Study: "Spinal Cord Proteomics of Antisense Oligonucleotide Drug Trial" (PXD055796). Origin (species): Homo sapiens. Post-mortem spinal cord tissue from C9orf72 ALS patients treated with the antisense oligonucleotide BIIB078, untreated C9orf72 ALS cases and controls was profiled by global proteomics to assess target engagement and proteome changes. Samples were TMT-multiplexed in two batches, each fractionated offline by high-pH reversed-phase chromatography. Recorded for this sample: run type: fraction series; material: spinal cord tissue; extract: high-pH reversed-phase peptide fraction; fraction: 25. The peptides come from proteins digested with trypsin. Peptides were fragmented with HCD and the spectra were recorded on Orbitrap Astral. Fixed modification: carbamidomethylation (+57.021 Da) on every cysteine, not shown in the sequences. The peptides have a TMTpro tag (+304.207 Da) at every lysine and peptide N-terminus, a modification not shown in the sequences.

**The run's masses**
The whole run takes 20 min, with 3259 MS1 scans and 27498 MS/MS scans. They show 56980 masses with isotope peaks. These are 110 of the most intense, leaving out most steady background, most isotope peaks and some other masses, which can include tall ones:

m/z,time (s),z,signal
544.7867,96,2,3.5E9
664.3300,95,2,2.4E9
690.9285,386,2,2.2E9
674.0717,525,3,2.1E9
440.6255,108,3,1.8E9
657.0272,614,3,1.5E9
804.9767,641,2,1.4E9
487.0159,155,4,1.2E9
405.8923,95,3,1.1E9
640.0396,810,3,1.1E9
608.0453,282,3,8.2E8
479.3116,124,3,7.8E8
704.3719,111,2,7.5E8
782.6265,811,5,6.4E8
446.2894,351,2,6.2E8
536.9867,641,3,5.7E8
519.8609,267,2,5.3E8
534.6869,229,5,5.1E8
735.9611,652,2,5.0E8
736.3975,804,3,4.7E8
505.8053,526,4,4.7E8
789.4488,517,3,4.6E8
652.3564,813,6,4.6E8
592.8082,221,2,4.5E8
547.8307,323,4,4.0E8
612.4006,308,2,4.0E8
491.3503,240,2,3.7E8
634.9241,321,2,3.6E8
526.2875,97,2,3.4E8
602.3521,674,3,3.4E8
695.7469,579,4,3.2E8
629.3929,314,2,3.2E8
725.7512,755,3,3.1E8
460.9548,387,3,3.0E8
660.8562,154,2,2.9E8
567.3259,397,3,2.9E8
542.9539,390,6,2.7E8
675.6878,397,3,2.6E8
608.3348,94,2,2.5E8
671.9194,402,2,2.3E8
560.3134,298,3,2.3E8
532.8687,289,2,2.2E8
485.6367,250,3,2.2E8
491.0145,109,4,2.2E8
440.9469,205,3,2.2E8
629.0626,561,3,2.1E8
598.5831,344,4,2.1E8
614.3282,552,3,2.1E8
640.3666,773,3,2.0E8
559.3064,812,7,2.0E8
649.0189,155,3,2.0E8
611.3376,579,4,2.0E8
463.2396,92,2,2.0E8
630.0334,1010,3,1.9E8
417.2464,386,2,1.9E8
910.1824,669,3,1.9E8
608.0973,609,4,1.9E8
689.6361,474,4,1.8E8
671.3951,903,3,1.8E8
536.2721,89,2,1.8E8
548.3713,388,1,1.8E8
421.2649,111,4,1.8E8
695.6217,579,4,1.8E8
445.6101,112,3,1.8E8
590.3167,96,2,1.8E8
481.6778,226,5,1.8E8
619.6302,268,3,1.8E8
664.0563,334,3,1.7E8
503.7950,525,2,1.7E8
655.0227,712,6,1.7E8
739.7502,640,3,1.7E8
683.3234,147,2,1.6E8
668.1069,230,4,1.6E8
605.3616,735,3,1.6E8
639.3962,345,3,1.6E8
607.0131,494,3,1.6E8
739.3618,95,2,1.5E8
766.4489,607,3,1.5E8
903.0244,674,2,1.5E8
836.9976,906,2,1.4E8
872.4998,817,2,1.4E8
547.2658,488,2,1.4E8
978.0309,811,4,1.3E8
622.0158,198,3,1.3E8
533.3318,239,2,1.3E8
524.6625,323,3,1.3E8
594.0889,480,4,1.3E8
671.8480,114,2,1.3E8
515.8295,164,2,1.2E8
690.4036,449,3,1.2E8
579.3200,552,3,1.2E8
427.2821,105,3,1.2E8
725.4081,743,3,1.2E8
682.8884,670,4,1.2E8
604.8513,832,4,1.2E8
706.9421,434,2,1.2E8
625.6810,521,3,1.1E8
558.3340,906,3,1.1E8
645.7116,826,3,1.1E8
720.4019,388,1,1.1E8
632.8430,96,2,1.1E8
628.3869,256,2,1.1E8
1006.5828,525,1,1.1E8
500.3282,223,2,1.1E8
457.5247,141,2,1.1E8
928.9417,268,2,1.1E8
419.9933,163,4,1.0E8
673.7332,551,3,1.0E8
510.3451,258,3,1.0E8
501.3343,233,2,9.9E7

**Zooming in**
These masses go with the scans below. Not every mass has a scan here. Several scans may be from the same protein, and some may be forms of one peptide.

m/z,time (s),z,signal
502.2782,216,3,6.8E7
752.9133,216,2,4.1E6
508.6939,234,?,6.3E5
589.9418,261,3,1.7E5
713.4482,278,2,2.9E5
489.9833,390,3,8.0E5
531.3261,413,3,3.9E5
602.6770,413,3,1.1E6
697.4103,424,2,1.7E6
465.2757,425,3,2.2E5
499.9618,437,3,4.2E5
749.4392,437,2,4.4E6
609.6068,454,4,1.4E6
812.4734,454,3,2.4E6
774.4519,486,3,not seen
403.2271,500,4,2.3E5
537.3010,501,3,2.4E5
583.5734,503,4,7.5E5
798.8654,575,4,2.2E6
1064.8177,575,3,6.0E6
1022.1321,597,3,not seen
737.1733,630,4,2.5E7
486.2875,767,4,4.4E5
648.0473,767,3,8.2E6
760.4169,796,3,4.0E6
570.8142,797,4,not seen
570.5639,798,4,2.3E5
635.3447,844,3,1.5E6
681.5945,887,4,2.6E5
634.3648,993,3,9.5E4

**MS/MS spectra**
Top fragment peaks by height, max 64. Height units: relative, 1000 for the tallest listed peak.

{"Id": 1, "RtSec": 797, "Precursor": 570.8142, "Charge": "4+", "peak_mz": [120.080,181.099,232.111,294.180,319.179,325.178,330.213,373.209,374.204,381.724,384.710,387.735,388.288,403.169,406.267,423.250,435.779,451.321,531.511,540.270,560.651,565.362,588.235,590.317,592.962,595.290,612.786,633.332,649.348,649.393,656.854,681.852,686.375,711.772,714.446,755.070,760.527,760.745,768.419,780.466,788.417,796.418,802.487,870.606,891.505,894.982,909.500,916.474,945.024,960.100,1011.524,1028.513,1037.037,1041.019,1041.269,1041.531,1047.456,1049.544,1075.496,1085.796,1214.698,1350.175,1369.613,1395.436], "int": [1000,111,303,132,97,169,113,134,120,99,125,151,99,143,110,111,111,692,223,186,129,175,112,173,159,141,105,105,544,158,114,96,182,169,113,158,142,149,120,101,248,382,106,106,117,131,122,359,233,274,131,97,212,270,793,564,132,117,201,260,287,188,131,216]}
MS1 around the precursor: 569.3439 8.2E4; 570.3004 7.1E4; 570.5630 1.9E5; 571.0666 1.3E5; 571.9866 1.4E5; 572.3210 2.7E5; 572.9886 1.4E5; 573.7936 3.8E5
Labelled peaks:
451.321: y1 +K
780.466: y4 +NNT
406.267: b1 +T
649.348: b4 +GEG
796.418: b5 +F
909.500: b6 +L
649.393: y3-NH3
381.724: y4-H2O++
891.505: b6-H2O
768.419: a5
120.080: Imm-F
Ranked matches: {"TGEGFLCVFAINNTK selected as M+1": "high"}
Source protein: GTPase HRas (HRAS, P01112) (or a close relative)

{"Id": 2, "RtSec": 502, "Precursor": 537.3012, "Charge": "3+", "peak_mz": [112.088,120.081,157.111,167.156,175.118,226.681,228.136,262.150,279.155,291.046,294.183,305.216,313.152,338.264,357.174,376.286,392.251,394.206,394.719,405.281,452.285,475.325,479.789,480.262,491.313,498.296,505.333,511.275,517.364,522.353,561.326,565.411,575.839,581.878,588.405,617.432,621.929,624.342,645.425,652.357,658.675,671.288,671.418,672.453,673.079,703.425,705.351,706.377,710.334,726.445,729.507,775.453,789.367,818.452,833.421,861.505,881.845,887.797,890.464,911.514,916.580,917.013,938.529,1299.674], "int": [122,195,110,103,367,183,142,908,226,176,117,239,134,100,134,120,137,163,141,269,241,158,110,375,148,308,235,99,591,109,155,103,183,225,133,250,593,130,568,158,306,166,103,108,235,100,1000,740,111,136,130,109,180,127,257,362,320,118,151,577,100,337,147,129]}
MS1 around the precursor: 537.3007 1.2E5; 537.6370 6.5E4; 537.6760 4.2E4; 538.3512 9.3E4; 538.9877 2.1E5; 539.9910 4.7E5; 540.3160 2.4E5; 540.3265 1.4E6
Labelled peaks:
175.118: y1 +R
262.150: y2 +S
705.351: y6
517.364: b2 +VL
645.425: b3 +Q
376.286: a1
617.432: a3
112.088: Imm-R-NH3
305.216: cleaved tag
Ranked matches: {"VLQLM[Oxidation]NLTDSR": "high"}
Source protein: Exportin-7 (XPO7, Q9UIA9)

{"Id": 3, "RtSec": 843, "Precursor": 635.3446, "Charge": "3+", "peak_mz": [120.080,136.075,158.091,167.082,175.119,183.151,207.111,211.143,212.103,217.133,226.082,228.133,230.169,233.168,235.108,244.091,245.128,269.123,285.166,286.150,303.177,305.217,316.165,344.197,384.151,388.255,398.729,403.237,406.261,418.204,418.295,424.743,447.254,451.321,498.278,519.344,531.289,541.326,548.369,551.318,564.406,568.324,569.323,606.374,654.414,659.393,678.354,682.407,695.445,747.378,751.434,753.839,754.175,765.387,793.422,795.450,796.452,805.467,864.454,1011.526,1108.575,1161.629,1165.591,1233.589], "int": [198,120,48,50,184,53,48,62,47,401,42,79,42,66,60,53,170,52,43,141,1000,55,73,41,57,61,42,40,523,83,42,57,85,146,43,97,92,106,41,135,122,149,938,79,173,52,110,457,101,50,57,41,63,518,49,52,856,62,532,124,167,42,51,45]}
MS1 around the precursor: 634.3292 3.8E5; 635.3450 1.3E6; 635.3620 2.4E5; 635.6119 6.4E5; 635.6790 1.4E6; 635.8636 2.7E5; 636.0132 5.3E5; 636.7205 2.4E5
Labelled peaks:
175.119: y1 +R
303.177: y2 +Q
418.204: y3 +D
531.289: y4 +L
678.354: y5 +F
765.387: y6 +S
864.454: y7 +V
1011.526: y8 +F
1108.575: y9 +P
406.261: b1 +T
569.323: b2 +Y
682.407: b3 +I
796.452: b4 +N
158.091: y1-NH3
285.166: y2-H2O
286.150: y2-NH3
747.378: y6-H2O
551.318: b2-H2O
541.326: a2
654.414: a3
207.111: internal SF-CO
212.103: internal NP
217.133: internal PF-CO
228.133: internal IN
235.108: internal SF
244.091: internal DQ
245.128: internal PF
344.197: internal PFV
120.080: Imm-F
136.075: Imm-Y
Ranked matches: {"TYINPFVSFLDQR": "low", "TYINPFVSFIDQR": "low"}
I/L variants: identical fragment masses.
Source protein: Protein transport protein Sec24A (SEC24A, O95486) (or a close relative)

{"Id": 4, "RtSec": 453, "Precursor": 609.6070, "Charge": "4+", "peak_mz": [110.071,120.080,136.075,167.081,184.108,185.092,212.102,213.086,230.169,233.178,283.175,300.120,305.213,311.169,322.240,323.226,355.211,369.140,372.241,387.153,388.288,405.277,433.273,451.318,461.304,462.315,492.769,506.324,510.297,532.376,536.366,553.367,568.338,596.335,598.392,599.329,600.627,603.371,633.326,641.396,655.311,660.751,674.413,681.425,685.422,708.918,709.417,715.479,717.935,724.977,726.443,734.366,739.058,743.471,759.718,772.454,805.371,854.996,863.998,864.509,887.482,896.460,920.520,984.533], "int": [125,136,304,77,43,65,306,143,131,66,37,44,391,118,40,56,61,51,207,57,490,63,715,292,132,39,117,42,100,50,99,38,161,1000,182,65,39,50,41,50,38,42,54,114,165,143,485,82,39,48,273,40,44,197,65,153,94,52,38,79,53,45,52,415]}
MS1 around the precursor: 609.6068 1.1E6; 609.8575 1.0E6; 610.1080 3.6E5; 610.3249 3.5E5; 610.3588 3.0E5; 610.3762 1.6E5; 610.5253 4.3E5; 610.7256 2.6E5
Labelled peaks:
451.318: y1 +K
598.392: y2 +F
685.422: y3 +S
772.454: y4 +S
887.482: y5 +D
984.533: y6 +P
492.769: y6++
708.918: y7++ +K
863.998: y10++ +PNV
433.273: b1 +Q
596.335: b2 +Y
709.417: b3 +L
920.520: b5 +PN
726.443: b7++ +VK
854.996: y10-H2O++
717.935: b7-NH3++
405.277: a1
568.338: a2
681.425: a3
184.108: internal PN-CO
185.092: internal PD-CO
212.102: internal PN
213.086: internal PD
300.120: internal PDS
311.169: internal PNV
387.153: internal PDSS
532.376: internal VK
743.471: internal PNVK
120.080: Imm-F
136.075: Imm-Y
305.213: cleaved tag
Ranked matches: {"QYLPNVKPDSSFK": "very high"}
Source protein: ER membrane protein complex subunit 1 (EMC1, Q8N766)

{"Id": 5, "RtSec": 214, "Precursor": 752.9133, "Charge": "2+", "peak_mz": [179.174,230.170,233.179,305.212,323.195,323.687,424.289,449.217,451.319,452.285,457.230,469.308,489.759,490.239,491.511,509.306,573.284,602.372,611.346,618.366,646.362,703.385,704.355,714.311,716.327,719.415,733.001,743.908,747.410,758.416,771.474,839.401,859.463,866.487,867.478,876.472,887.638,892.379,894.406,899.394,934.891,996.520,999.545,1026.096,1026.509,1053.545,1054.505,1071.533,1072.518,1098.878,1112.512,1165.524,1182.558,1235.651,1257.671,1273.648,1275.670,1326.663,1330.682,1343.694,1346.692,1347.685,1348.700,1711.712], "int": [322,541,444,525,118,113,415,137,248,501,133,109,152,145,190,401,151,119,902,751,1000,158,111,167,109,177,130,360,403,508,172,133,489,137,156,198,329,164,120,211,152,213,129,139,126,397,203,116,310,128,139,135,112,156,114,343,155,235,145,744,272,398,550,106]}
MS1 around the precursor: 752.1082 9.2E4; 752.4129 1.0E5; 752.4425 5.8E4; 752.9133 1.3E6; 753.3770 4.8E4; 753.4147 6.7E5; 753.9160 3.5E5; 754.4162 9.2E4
Labelled peaks:
451.319: y1 +K
611.346: y2 +C
758.416: y3 +F
859.463: y4 +T
996.520: y5 +H
1053.545: y6 +G
452.285: b1 +F
509.306: b2 +G
646.362: b3 +H
747.410: b4 +T
1054.505: b6 +FC
489.759: y5-H2O++
876.472: b5-H2O
424.289: a1
618.366: a3
719.415: a4
1026.509: a6
743.908: prec-H2O++
305.212: cleaved tag
Ranked matches: {"FGHTFCK": "very high"}
Source protein: Transcriptional activator protein Pur-alpha (PURA, Q00577)

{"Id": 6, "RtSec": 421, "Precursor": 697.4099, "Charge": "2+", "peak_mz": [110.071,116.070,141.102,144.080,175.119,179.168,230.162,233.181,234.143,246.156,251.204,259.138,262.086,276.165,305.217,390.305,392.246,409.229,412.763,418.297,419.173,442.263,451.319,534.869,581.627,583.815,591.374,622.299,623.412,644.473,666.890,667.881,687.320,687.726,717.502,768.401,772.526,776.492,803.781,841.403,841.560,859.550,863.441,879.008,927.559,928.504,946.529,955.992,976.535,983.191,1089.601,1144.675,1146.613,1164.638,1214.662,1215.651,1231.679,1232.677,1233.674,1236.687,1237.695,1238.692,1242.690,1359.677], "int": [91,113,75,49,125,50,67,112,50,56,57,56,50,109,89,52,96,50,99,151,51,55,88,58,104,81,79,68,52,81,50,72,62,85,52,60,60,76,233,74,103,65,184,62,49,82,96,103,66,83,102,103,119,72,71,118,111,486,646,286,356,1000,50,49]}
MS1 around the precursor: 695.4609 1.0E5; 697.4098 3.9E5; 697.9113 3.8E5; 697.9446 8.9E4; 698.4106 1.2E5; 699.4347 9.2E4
Labelled peaks:
175.119: y1 +R
276.165: y2 +T
622.299: y5 +SVC
863.441: y7 +LQ
976.535: y8 +I
418.297: b1 +L
644.473: b3 +IL
772.526: b4 +Q
859.550: b5 +S
259.138: y2-NH3
419.173: y3-NH3
841.560: b5-H2O
390.305: a1
305.217: cleaved tag
Ranked matches: {"LILQSVCTR": "very high"}
Source protein: Integrin beta-8 (ITGB8, P26012)

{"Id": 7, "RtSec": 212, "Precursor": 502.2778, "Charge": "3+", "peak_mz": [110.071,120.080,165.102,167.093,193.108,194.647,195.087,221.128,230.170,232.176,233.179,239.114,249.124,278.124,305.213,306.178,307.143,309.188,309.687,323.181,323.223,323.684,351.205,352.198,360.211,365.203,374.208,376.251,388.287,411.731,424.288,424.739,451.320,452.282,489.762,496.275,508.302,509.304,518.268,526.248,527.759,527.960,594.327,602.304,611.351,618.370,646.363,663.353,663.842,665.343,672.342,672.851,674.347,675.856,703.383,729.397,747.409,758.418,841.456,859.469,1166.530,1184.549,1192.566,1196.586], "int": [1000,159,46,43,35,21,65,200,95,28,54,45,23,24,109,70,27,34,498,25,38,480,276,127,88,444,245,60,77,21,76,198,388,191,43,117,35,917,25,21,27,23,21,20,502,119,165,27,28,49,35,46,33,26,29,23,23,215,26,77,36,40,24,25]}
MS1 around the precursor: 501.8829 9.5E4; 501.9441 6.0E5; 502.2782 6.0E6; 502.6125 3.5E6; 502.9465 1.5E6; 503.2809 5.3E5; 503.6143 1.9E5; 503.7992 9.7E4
The same neutral mass as scan 5, in a different charge state and at about the same time. Shared peaks include that scan's b1, b2, b3, b4, y1, y2, y3 and y4.
Labelled peaks:
451.320: y1 +K
611.351: y2 +C
306.178: y2++
758.418: y3 +F
859.469: y4 +T
452.282: b1 +F
509.304: b2 +G
646.363: b3 +H
323.684: b3++
747.409: b4 +T
374.208: b4++
527.759: b6++ +FC
594.327: y2-NH3
841.456: y4-H2O
489.762: y5-H2O++
518.268: y6-H2O++
729.397: b4-H2O
365.203: b4-H2O++
424.288: a1
618.370: a3
496.275: prec-H2O+++
167.093: internal GH-CO
195.087: internal GH
221.128: internal TF-CO
239.114: internal HT
249.124: internal TF
110.071: Imm-H
120.080: Imm-F
305.213: cleaved tag
Ranked matches: {"FGHTFCK": "very high"}
Source protein: Transcriptional activator protein Pur-alpha (PURA, Q00577)

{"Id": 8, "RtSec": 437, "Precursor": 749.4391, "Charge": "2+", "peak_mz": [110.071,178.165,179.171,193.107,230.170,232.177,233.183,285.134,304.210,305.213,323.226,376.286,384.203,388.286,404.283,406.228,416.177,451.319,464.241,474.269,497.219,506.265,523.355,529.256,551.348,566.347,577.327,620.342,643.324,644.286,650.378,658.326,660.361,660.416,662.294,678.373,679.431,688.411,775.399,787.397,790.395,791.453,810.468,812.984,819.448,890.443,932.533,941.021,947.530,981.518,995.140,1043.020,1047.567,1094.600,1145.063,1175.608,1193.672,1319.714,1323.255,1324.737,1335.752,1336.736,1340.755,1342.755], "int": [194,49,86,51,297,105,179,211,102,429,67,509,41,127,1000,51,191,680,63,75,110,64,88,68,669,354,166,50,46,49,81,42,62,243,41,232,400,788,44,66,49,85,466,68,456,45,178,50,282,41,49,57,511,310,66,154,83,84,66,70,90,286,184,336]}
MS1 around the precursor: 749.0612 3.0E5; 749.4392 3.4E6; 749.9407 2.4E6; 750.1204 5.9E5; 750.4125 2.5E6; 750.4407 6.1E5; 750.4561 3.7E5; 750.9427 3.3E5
Labelled peaks:
451.319: y1 +K
566.347: y2 +D
679.431: y3 +L
810.468: y4 +M
947.530: y5 +H
474.269: y5++
1094.600: y6 +F
404.283: b1 +V
551.348: b2 +F
688.411: b3 +H
819.448: b4 +M
932.533: b5 +L
1047.567: b6 +D
376.286: a1
523.355: a2
660.416: a3
791.453: a4
285.134: internal FH
416.177: internal FHM
497.219: internal HMLD
529.256: internal FHML
110.071: Imm-H
305.213: cleaved tag
Ranked matches: {"VFHMLDK": "very high"}
Source protein: Parvalbumin alpha (PVALB, P20472)

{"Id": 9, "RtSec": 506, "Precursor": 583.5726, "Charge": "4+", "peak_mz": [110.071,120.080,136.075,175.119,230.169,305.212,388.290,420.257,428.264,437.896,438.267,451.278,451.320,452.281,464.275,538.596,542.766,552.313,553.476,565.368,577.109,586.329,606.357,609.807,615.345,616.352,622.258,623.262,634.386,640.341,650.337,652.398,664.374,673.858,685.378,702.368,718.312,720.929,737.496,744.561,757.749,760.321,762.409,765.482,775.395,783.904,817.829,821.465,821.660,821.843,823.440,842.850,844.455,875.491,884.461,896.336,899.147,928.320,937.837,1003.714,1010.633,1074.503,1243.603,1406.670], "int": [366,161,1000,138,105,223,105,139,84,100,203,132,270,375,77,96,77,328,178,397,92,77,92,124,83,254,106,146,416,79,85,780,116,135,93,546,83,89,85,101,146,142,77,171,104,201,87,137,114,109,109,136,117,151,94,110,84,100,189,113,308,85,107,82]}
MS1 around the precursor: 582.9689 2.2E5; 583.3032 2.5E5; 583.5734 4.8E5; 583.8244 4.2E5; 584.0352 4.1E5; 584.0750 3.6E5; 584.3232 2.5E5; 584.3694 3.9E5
Labelled peaks:
451.320: y1 +K
438.267: y4++ +MHR
552.313: y6++ +ID
616.352: y7++ +Q
673.858: y8++ +D
702.368: y9++ +G
783.904: y10++ +Y
452.281: b1 +F
565.368: b2 +L
652.398: b3 +S
765.482: b4 +L
775.395: y10-NH3++
634.386: b3-H2O
110.071: Imm-H
120.080: Imm-F
136.075: Imm-Y
305.212: cleaved tag
Ranked matches: {"FLSLYGDQIDMHRK": "very high"}
Source protein: Isochorismatase domain-containing protein 1 (ISOC1, Q96CN7)

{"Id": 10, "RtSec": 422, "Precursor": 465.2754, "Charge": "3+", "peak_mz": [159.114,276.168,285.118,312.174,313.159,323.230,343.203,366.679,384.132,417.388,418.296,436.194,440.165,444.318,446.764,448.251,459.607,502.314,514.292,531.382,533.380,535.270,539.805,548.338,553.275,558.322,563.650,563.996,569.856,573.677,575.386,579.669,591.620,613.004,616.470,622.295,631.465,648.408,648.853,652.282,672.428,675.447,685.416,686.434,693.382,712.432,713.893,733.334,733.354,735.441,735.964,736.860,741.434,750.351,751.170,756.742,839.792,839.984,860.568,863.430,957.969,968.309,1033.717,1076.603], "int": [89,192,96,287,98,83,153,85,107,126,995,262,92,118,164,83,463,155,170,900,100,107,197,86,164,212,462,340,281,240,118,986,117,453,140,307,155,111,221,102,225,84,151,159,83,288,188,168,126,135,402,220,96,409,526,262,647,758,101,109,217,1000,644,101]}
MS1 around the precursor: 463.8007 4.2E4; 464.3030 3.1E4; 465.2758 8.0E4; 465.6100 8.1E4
The same neutral mass as scan 6, at another charge and at about the same time. Shared peaks include that scan's b1, y2, y5 and y7.
Labelled peaks:
276.168: y2 +TR
436.194: y3 +C
535.270: y4 +V
622.295: y5 +S
750.351: y6 +Q
863.430: y7 +L
418.296: b1 +L
531.382: b2 +I
733.334: y6-NH3
366.679: y6-H2O++
616.470: a3
459.607: prec-NH3+++
Ranked matches: {"LILQSVCTR": "very high"}
Source protein: Integrin beta-8 (ITGB8, P26012)

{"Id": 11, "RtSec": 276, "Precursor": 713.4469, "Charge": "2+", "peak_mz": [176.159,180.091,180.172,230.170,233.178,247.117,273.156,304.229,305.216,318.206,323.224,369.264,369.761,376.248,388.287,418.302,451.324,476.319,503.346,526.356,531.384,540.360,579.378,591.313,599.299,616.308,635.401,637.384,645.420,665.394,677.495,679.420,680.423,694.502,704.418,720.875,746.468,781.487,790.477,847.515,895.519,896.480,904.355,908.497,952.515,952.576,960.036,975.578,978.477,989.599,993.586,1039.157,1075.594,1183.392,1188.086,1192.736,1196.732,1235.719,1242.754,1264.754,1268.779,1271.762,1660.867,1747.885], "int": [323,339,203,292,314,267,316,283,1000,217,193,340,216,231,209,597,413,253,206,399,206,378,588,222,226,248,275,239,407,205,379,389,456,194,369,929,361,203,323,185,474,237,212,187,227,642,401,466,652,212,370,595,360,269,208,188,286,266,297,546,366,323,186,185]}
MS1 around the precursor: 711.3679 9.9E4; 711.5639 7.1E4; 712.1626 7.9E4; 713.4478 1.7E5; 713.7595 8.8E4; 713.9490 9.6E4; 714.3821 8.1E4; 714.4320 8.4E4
Labelled peaks:
451.324: y1 +K
579.378: y2 +Q
680.423: y3 +T
781.487: y4 +T
895.519: y5 +N
418.302: b1 +L
531.384: b2 +L
645.420: b3 +N
746.468: b4 +T
847.515: b5 +T
975.578: b6 +Q
305.216: cleaved tag
Ranked matches: {"LLNTTQK": "very high"}
Source protein: Dystonin (DST, Q03001)

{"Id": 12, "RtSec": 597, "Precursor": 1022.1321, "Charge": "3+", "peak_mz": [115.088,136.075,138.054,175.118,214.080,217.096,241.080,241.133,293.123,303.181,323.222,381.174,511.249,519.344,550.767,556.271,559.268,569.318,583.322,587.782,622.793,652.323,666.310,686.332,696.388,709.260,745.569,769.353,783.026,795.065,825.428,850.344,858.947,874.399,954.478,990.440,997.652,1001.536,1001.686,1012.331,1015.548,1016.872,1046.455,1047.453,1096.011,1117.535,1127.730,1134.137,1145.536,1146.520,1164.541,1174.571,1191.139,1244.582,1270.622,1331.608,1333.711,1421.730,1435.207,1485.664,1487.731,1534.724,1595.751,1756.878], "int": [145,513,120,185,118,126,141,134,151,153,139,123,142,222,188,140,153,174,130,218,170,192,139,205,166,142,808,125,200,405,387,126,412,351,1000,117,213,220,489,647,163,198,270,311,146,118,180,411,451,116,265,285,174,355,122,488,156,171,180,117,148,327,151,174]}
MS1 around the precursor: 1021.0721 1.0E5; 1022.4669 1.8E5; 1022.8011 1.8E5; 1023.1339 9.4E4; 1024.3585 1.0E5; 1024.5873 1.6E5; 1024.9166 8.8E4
Labelled peaks:
175.118: y1 +R
303.181: y2 +Q
686.332: y5 +GYY
874.399: y7 +TS
1046.455: y9 +GD
1145.536: y10 +V
1244.582: y11 +V
622.793: y11++
696.388: b3 +VYE
825.428: b4 +E
954.478: b5 +E
1117.535: b6 +Y
1174.571: b7 +G
1047.453: y19-NH3++
136.075: Imm-Y
Ranked matches: {"VYEEEYGSSLEDDVVGDTSGYYQR": "very high"}
Source protein: Annexin A5 (ANXA5, P08758)

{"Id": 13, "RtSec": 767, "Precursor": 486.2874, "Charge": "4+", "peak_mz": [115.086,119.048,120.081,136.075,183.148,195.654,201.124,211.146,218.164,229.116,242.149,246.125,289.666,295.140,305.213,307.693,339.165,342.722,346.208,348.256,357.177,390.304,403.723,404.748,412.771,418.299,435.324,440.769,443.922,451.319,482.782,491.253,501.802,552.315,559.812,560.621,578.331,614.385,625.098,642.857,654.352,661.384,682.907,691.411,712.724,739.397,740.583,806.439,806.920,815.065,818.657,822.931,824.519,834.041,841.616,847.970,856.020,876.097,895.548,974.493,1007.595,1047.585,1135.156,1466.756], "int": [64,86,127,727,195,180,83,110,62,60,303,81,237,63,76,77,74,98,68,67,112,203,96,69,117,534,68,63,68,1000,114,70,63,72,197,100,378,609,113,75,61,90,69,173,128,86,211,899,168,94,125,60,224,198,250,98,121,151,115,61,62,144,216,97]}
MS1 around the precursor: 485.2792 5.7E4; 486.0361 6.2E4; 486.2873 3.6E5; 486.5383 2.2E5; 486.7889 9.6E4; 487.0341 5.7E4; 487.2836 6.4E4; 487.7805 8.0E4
Labelled peaks:
451.319: y1 +K
614.385: y2 +Y
307.693: y2++
824.519: y4 +PL
412.771: y4++
895.548: y5 +A
682.907: y9++
418.299: b1 +I
578.331: b2 +C
691.411: b3 +L
806.439: b4 +D
1047.585: b6 +LQ
390.304: a1
183.148: internal PL-CO
201.124: internal LD-CO
211.146: internal PL
229.116: internal LD
242.149: internal LQ
357.177: internal DLQ
136.075: Imm-Y
305.213: cleaved tag
Ranked matches: {"ICLDLQAPLYK": "very high"}
Source protein: Platelet factor 4 (PF4, P02776)

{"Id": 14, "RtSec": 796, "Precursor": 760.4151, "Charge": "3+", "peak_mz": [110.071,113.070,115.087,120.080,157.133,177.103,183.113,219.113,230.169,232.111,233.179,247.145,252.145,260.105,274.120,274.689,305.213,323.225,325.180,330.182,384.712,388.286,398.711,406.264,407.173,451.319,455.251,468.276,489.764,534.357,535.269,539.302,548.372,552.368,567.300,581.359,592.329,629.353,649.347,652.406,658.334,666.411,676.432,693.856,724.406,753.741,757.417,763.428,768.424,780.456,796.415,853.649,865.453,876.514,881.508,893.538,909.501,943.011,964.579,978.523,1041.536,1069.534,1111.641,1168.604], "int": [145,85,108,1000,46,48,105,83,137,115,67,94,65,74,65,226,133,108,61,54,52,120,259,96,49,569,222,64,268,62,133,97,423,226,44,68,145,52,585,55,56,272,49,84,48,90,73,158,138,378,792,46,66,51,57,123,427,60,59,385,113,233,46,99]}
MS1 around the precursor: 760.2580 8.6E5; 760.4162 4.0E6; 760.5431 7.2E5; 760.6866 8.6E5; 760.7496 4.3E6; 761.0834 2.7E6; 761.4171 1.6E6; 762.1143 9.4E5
Labelled peaks:
451.319: y1 +K
552.368: y2 +T
666.411: y3 +N
780.456: y4 +N
893.538: y5 +I
964.579: y6 +A
1111.641: y7 +F
406.264: b1 +T
592.329: b3 +GE
649.347: b4 +G
796.415: b5 +F
909.501: b6 +L
1069.534: b7 +C
1168.604: b8 +V
534.357: y2-H2O
763.428: y4-NH3
876.514: y5-NH3
768.424: a5
881.508: a6
1041.536: a7
219.113: internal FA
232.111: internal CV-CO
247.145: internal VF
260.105: internal CV
274.120: internal LC
407.173: internal CVF
120.080: Imm-F
305.213: cleaved tag
Ranked matches: {"TGEGFLCVFAINNTK": "very high"}
Source protein: GTPase HRas (HRAS, P01112) (or a close relative)

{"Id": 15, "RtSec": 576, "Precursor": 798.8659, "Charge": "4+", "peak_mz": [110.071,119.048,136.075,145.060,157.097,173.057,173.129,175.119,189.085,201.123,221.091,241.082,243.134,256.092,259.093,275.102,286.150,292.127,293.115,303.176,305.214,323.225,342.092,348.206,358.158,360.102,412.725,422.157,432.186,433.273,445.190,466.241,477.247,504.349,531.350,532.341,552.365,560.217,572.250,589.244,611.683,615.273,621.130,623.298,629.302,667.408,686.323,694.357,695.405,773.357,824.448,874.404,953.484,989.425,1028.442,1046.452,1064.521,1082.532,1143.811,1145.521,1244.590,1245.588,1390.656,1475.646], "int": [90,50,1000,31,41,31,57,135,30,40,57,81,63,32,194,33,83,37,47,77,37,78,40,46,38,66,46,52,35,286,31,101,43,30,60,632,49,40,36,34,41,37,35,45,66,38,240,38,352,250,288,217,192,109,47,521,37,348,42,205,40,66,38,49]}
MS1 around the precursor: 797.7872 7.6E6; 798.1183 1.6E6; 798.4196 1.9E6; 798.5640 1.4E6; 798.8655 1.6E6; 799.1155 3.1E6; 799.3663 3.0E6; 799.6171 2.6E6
Compared with scan 12, the neutral mass is about 128.06 Da heavier. Recurring here: that scan's y1, y2, y5, y7, y9, y10 and y11. Moved by the same mass: that scan's b3 to 824.448 (b4 here), b4 to 953.484 (b5 here), b5 to 1082.532 (b6 here), b6 to 1245.588 (b7 here).
Labelled peaks:
175.119: y1 +R
303.176: y2 +Q
466.241: y3 +Y
629.302: y4 +Y
686.323: y5 +G
773.357: y6 +S
874.404: y7 +T
989.425: y8 +D
1046.452: y9 +G
1145.521: y10 +V
1244.590: y11 +V
433.273: b1 +Q
532.341: b2 +V
695.405: b3 +Y
824.448: b4 +E
953.484: b5 +E
1082.532: b6 +E
1245.588: b7 +Y
286.150: y2-NH3
1028.442: y9-H2O
1064.521: b6-H2O
504.349: a2
667.408: a3
145.060: internal GS
157.097: internal VG
173.057: internal GD
173.129: internal SL-CO
189.085: internal TS
201.123: internal SL
221.091: internal YG
241.082: internal EE-H2O
243.134: internal LE
259.093: internal EE
275.102: internal YE-H2O
292.127: internal YQ
293.115: internal YE
342.092: internal EDD-H2O
358.158: internal LED
360.102: internal EDD
422.157: internal YEE
445.190: internal SLED
136.075: Imm-Y
305.214: cleaved tag
Ranked matches: {"QVYEEEYGSSLEDDVVGDTSGYYQR": "very high"}
Source protein: Annexin A5 (ANXA5, P08758)

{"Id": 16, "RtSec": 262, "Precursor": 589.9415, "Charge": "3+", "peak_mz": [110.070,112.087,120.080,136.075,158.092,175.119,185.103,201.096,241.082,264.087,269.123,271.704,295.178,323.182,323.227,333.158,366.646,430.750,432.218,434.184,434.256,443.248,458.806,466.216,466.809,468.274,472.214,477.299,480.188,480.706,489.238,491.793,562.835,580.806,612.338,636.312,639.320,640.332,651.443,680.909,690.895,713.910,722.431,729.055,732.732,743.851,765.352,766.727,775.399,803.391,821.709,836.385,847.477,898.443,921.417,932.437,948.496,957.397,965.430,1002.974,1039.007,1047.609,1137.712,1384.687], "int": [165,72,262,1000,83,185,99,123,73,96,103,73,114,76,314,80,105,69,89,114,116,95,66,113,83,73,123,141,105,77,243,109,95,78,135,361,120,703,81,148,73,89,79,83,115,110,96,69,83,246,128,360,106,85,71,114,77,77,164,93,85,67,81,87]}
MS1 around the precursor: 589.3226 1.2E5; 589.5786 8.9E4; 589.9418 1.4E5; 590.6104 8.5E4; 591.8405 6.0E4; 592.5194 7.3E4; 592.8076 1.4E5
Labelled peaks:
175.119: y1 +R
432.218: y3 +QE
489.238: y4 +G
636.312: y5 +F
765.352: y6 +E
836.385: y7 +A
965.430: y8 +E
640.332: b3 +DGY
803.391: b4 +Y
932.437: b5 +E
158.092: y1-NH3
472.214: y4-NH3
612.338: a3
112.087: Imm-R-NH3
120.080: Imm-F
136.075: Imm-Y
Ranked matches: {"DGYYEAEFGQER": "very high"}
Source protein: Proto-oncogene c-Rel (REL, Q04864)

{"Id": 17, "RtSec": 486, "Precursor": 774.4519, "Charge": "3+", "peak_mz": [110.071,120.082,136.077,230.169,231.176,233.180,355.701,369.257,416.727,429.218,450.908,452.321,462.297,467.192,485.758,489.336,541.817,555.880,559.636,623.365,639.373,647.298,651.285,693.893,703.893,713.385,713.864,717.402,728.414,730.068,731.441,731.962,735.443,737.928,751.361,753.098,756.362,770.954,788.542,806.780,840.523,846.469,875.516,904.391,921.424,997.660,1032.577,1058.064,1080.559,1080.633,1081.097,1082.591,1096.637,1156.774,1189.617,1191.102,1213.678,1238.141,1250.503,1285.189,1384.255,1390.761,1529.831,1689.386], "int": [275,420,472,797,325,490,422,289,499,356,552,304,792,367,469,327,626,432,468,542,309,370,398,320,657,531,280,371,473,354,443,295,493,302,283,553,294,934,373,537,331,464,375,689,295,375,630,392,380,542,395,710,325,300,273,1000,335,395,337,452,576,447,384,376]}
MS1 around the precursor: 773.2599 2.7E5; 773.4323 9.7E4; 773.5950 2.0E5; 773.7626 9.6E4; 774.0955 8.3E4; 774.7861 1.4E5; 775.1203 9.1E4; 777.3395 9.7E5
Labelled peaks:
997.660: y3 +NKK
555.880: y4++ +L
489.336: b2 +AI
731.441: b4 +NQ
1080.559: b7 +YAD
136.077: Imm-Y
Ranked matches: {"AINQYADMLNKK": "high"}
Source protein: Dedicator of cytokinesis protein 1 (DOCK1, Q14185)

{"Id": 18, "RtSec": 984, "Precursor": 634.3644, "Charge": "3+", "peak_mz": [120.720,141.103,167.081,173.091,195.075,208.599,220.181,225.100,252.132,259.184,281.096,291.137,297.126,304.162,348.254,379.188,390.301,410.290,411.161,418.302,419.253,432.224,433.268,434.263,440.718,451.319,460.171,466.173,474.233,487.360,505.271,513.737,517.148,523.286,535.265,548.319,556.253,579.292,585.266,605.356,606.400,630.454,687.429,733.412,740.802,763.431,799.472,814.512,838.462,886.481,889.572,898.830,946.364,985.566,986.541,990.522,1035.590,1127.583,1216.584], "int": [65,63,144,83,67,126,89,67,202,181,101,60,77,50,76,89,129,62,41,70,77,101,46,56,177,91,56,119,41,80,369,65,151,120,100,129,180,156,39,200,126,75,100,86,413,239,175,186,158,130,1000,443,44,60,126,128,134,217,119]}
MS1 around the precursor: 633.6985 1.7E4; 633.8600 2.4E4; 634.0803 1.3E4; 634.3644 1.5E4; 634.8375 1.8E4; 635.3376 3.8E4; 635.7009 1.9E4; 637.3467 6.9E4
Labelled peaks: none made
Ranked matches: no reliable match

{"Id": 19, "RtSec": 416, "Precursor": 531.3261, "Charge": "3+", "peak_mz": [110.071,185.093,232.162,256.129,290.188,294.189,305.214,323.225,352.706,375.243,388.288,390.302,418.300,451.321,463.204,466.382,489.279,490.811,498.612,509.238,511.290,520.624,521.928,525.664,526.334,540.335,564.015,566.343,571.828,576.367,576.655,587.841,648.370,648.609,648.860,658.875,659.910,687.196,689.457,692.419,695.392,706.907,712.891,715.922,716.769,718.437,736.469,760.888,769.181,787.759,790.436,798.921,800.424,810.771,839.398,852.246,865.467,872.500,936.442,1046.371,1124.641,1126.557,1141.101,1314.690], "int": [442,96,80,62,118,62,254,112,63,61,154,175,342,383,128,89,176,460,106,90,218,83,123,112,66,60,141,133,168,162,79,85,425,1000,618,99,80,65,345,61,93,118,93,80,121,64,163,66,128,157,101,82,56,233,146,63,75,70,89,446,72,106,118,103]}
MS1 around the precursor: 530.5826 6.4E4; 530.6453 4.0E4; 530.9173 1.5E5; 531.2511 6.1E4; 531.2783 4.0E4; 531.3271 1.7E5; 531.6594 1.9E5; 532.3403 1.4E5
Labelled peaks:
451.321: y1 +K
566.343: y2 +D
790.436: y4 +SH
587.841: y8++
418.300: b1 +L
576.367: b3 +SA
689.457: b4 +L
390.302: a1
110.071: Imm-H
305.214: cleaved tag
Ranked matches: {"LSALLSHDK": "very high"}
Source protein: Dystonin (DST, Q03001)

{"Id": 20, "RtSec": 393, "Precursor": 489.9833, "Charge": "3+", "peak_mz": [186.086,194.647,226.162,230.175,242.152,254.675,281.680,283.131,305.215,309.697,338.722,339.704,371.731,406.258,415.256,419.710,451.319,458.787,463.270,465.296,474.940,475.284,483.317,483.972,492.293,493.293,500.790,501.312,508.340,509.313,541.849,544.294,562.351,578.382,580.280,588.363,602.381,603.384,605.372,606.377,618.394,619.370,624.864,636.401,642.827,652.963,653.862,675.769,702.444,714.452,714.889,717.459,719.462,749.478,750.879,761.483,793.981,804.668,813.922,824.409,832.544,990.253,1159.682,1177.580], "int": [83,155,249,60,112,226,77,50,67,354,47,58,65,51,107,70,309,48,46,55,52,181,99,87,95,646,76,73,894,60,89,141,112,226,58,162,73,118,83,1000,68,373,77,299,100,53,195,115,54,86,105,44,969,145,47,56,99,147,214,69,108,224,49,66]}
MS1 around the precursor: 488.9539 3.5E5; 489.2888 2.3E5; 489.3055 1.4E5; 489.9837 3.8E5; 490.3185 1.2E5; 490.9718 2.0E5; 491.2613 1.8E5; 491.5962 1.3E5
Labelled peaks: none made
Ranked matches: not identified

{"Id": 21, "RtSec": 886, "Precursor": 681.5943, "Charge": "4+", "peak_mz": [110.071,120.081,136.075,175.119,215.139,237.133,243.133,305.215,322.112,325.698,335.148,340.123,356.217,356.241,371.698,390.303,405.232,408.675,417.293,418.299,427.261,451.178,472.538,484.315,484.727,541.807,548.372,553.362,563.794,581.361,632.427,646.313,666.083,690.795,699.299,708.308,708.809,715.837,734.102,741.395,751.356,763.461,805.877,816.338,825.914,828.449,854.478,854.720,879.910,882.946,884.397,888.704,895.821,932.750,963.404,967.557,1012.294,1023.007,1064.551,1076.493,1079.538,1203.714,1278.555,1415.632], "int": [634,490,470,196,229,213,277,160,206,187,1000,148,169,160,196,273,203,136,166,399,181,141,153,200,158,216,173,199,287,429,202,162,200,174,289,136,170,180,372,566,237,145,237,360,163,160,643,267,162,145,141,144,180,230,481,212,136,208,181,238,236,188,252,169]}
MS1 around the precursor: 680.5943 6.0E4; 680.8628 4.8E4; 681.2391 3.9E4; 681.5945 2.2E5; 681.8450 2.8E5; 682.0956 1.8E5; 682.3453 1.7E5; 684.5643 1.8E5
Labelled peaks:
175.119: y1 +R
335.148: y2 +C
816.338: y6
408.675: y6++
963.404: y7 +F
1076.493: y8 +L
1278.555: y10 +SD
1415.632: y11 +H
708.308: y11++
472.538: y11+++
418.299: b1 +L
581.361: b2 +Y
741.395: b3 +C
854.478: b4 +L
967.557: b5 +I
699.299: y11-H2O++
805.877: y13-NH3++
390.303: a1
553.362: a2
215.139: internal IE-CO
237.133: internal VH
243.133: internal IE
322.112: internal HSD-H2O
340.123: internal HSD
356.217: internal LIE
110.071: Imm-H
120.081: Imm-F
136.075: Imm-Y
305.215: cleaved tag
708.809: y11++ isotope
Ranked matches: {"LYCLIEIVHSDLFTQHDCR": "very high"}
Source protein: Dedicator of cytokinesis protein 1 (DOCK1, Q14185)

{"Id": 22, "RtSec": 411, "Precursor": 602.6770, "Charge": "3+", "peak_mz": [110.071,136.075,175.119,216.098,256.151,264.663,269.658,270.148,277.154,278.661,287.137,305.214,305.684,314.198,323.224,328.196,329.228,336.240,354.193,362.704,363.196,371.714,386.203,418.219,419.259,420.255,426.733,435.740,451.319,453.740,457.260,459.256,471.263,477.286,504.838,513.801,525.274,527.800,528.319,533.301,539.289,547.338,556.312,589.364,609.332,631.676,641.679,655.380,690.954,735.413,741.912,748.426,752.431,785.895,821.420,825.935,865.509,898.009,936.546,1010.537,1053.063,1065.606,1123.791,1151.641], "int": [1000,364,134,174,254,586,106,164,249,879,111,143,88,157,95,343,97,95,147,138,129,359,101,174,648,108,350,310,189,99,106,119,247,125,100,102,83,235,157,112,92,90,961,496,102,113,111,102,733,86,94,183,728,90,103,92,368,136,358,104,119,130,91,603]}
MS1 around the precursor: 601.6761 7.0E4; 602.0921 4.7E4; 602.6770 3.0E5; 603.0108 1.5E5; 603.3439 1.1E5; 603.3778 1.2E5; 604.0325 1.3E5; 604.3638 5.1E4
Labelled peaks:
175.119: y1 +R
363.196: y3 +TS
589.364: y5 +LL
752.431: y6 +Y
865.509: y7 +I
936.546: y8 +A
1151.641: y10 +SQ
419.259: b1 +N
556.312: b2 +H
278.661: b2++
655.380: b3 +V
328.196: b3++
371.714: b4++ +S
435.740: b5++ +Q
471.263: b6++ +A
527.800: b7++ +I
609.332: b8++ +Y
459.256: y4-NH3
735.413: y6-NH3
539.289: b2-NH3
269.658: b2-H2O++
270.148: b2-NH3++
362.704: b4-H2O++
426.733: b5-H2O++
528.319: a2
216.098: internal SQ
277.154: internal IY
386.203: internal VSQA
110.071: Imm-H
136.075: Imm-Y
305.214: cleaved tag
Ranked matches: {"NHVSQAIYLLTSR": "very high"}
Source protein: Protein rogdi homolog (ROGDI, Q9GZN7)

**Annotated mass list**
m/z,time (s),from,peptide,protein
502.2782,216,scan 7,FGHTFCK,PURA
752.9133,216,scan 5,FGHTFCK,PURA
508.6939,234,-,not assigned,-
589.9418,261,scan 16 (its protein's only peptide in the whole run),DGYYEAEFGQER,REL (rests on one peptide)
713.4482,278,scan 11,LLNTTQK,DST
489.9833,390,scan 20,not assigned,-
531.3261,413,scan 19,LSALLSHDK,DST
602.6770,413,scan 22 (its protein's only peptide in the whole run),NHVSQAIYLLTSR,ROGDI (rests on one peptide)
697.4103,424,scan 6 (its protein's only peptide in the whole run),LILQSVCTR,ITGB8 (rests on one peptide)
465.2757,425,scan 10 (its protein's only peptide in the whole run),LILQSVCTR,ITGB8 (rests on one peptide)
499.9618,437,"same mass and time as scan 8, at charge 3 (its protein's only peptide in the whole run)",VFHMLDK,PVALB (rests on one peptide)
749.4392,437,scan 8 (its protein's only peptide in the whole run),VFHMLDK,PVALB (rests on one peptide)
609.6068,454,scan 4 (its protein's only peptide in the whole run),QYLPNVKPDSSFK,EMC1 (rests on one peptide)
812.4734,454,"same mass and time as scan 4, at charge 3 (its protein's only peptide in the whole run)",QYLPNVKPDSSFK,EMC1 (rests on one peptide)
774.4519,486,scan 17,AINQYADMLNKK,DOCK1
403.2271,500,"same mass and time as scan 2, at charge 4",VLQLM[Oxidation]NLTDSR,XPO7
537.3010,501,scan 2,VLQLM[Oxidation]NLTDSR,XPO7
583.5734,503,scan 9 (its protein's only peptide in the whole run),FLSLYGDQIDMHRK,ISOC1 (rests on one peptide)
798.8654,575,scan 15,QVYEEEYGSSLEDDVVGDTSGYYQR,ANXA5
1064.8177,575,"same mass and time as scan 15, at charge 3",QVYEEEYGSSLEDDVVGDTSGYYQR,ANXA5
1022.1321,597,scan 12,VYEEEYGSSLEDDVVGDTSGYYQR,ANXA5
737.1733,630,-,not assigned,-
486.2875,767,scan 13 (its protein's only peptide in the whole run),ICLDLQAPLYK,PF4 (rests on one peptide)
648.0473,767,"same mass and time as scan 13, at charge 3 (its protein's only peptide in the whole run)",ICLDLQAPLYK,PF4 (rests on one peptide)
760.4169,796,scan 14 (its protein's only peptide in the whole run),TGEGFLCVFAINNTK,HRAS (or a close relative) (rests on one peptide)
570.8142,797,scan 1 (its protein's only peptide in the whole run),TGEGFLCVFAINNTK selected as M+1,HRAS (or a close relative) (rests on one peptide)
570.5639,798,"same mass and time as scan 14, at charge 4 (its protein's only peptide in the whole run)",TGEGFLCVFAINNTK,HRAS (or a close relative) (rests on one peptide)
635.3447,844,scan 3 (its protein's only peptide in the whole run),TYINPFVSFLDQR (I or L uncertain),SEC24A (or a close relative) (rests on one peptide)
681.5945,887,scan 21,LYCLIEIVHSDLFTQHDCR,DOCK1
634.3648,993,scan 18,not assigned,-

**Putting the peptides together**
- Scans 11 and 19: 2 peptides of Dystonin (DST, Q03001). These scans cover residues 2224-2232 and 3600-3606 of its 7570 residues.
- Scans 12 and 15: 2 peptides of Annexin A5 (ANXA5, P08758). These scans cover residues 127-151 of its 320 residues.
- Scans 17 and 21: 2 peptides of Dedicator of cytokinesis protein 1 (DOCK1, Q14185). These scans cover residues 838-856 and 999-1010 of its 1865 residues.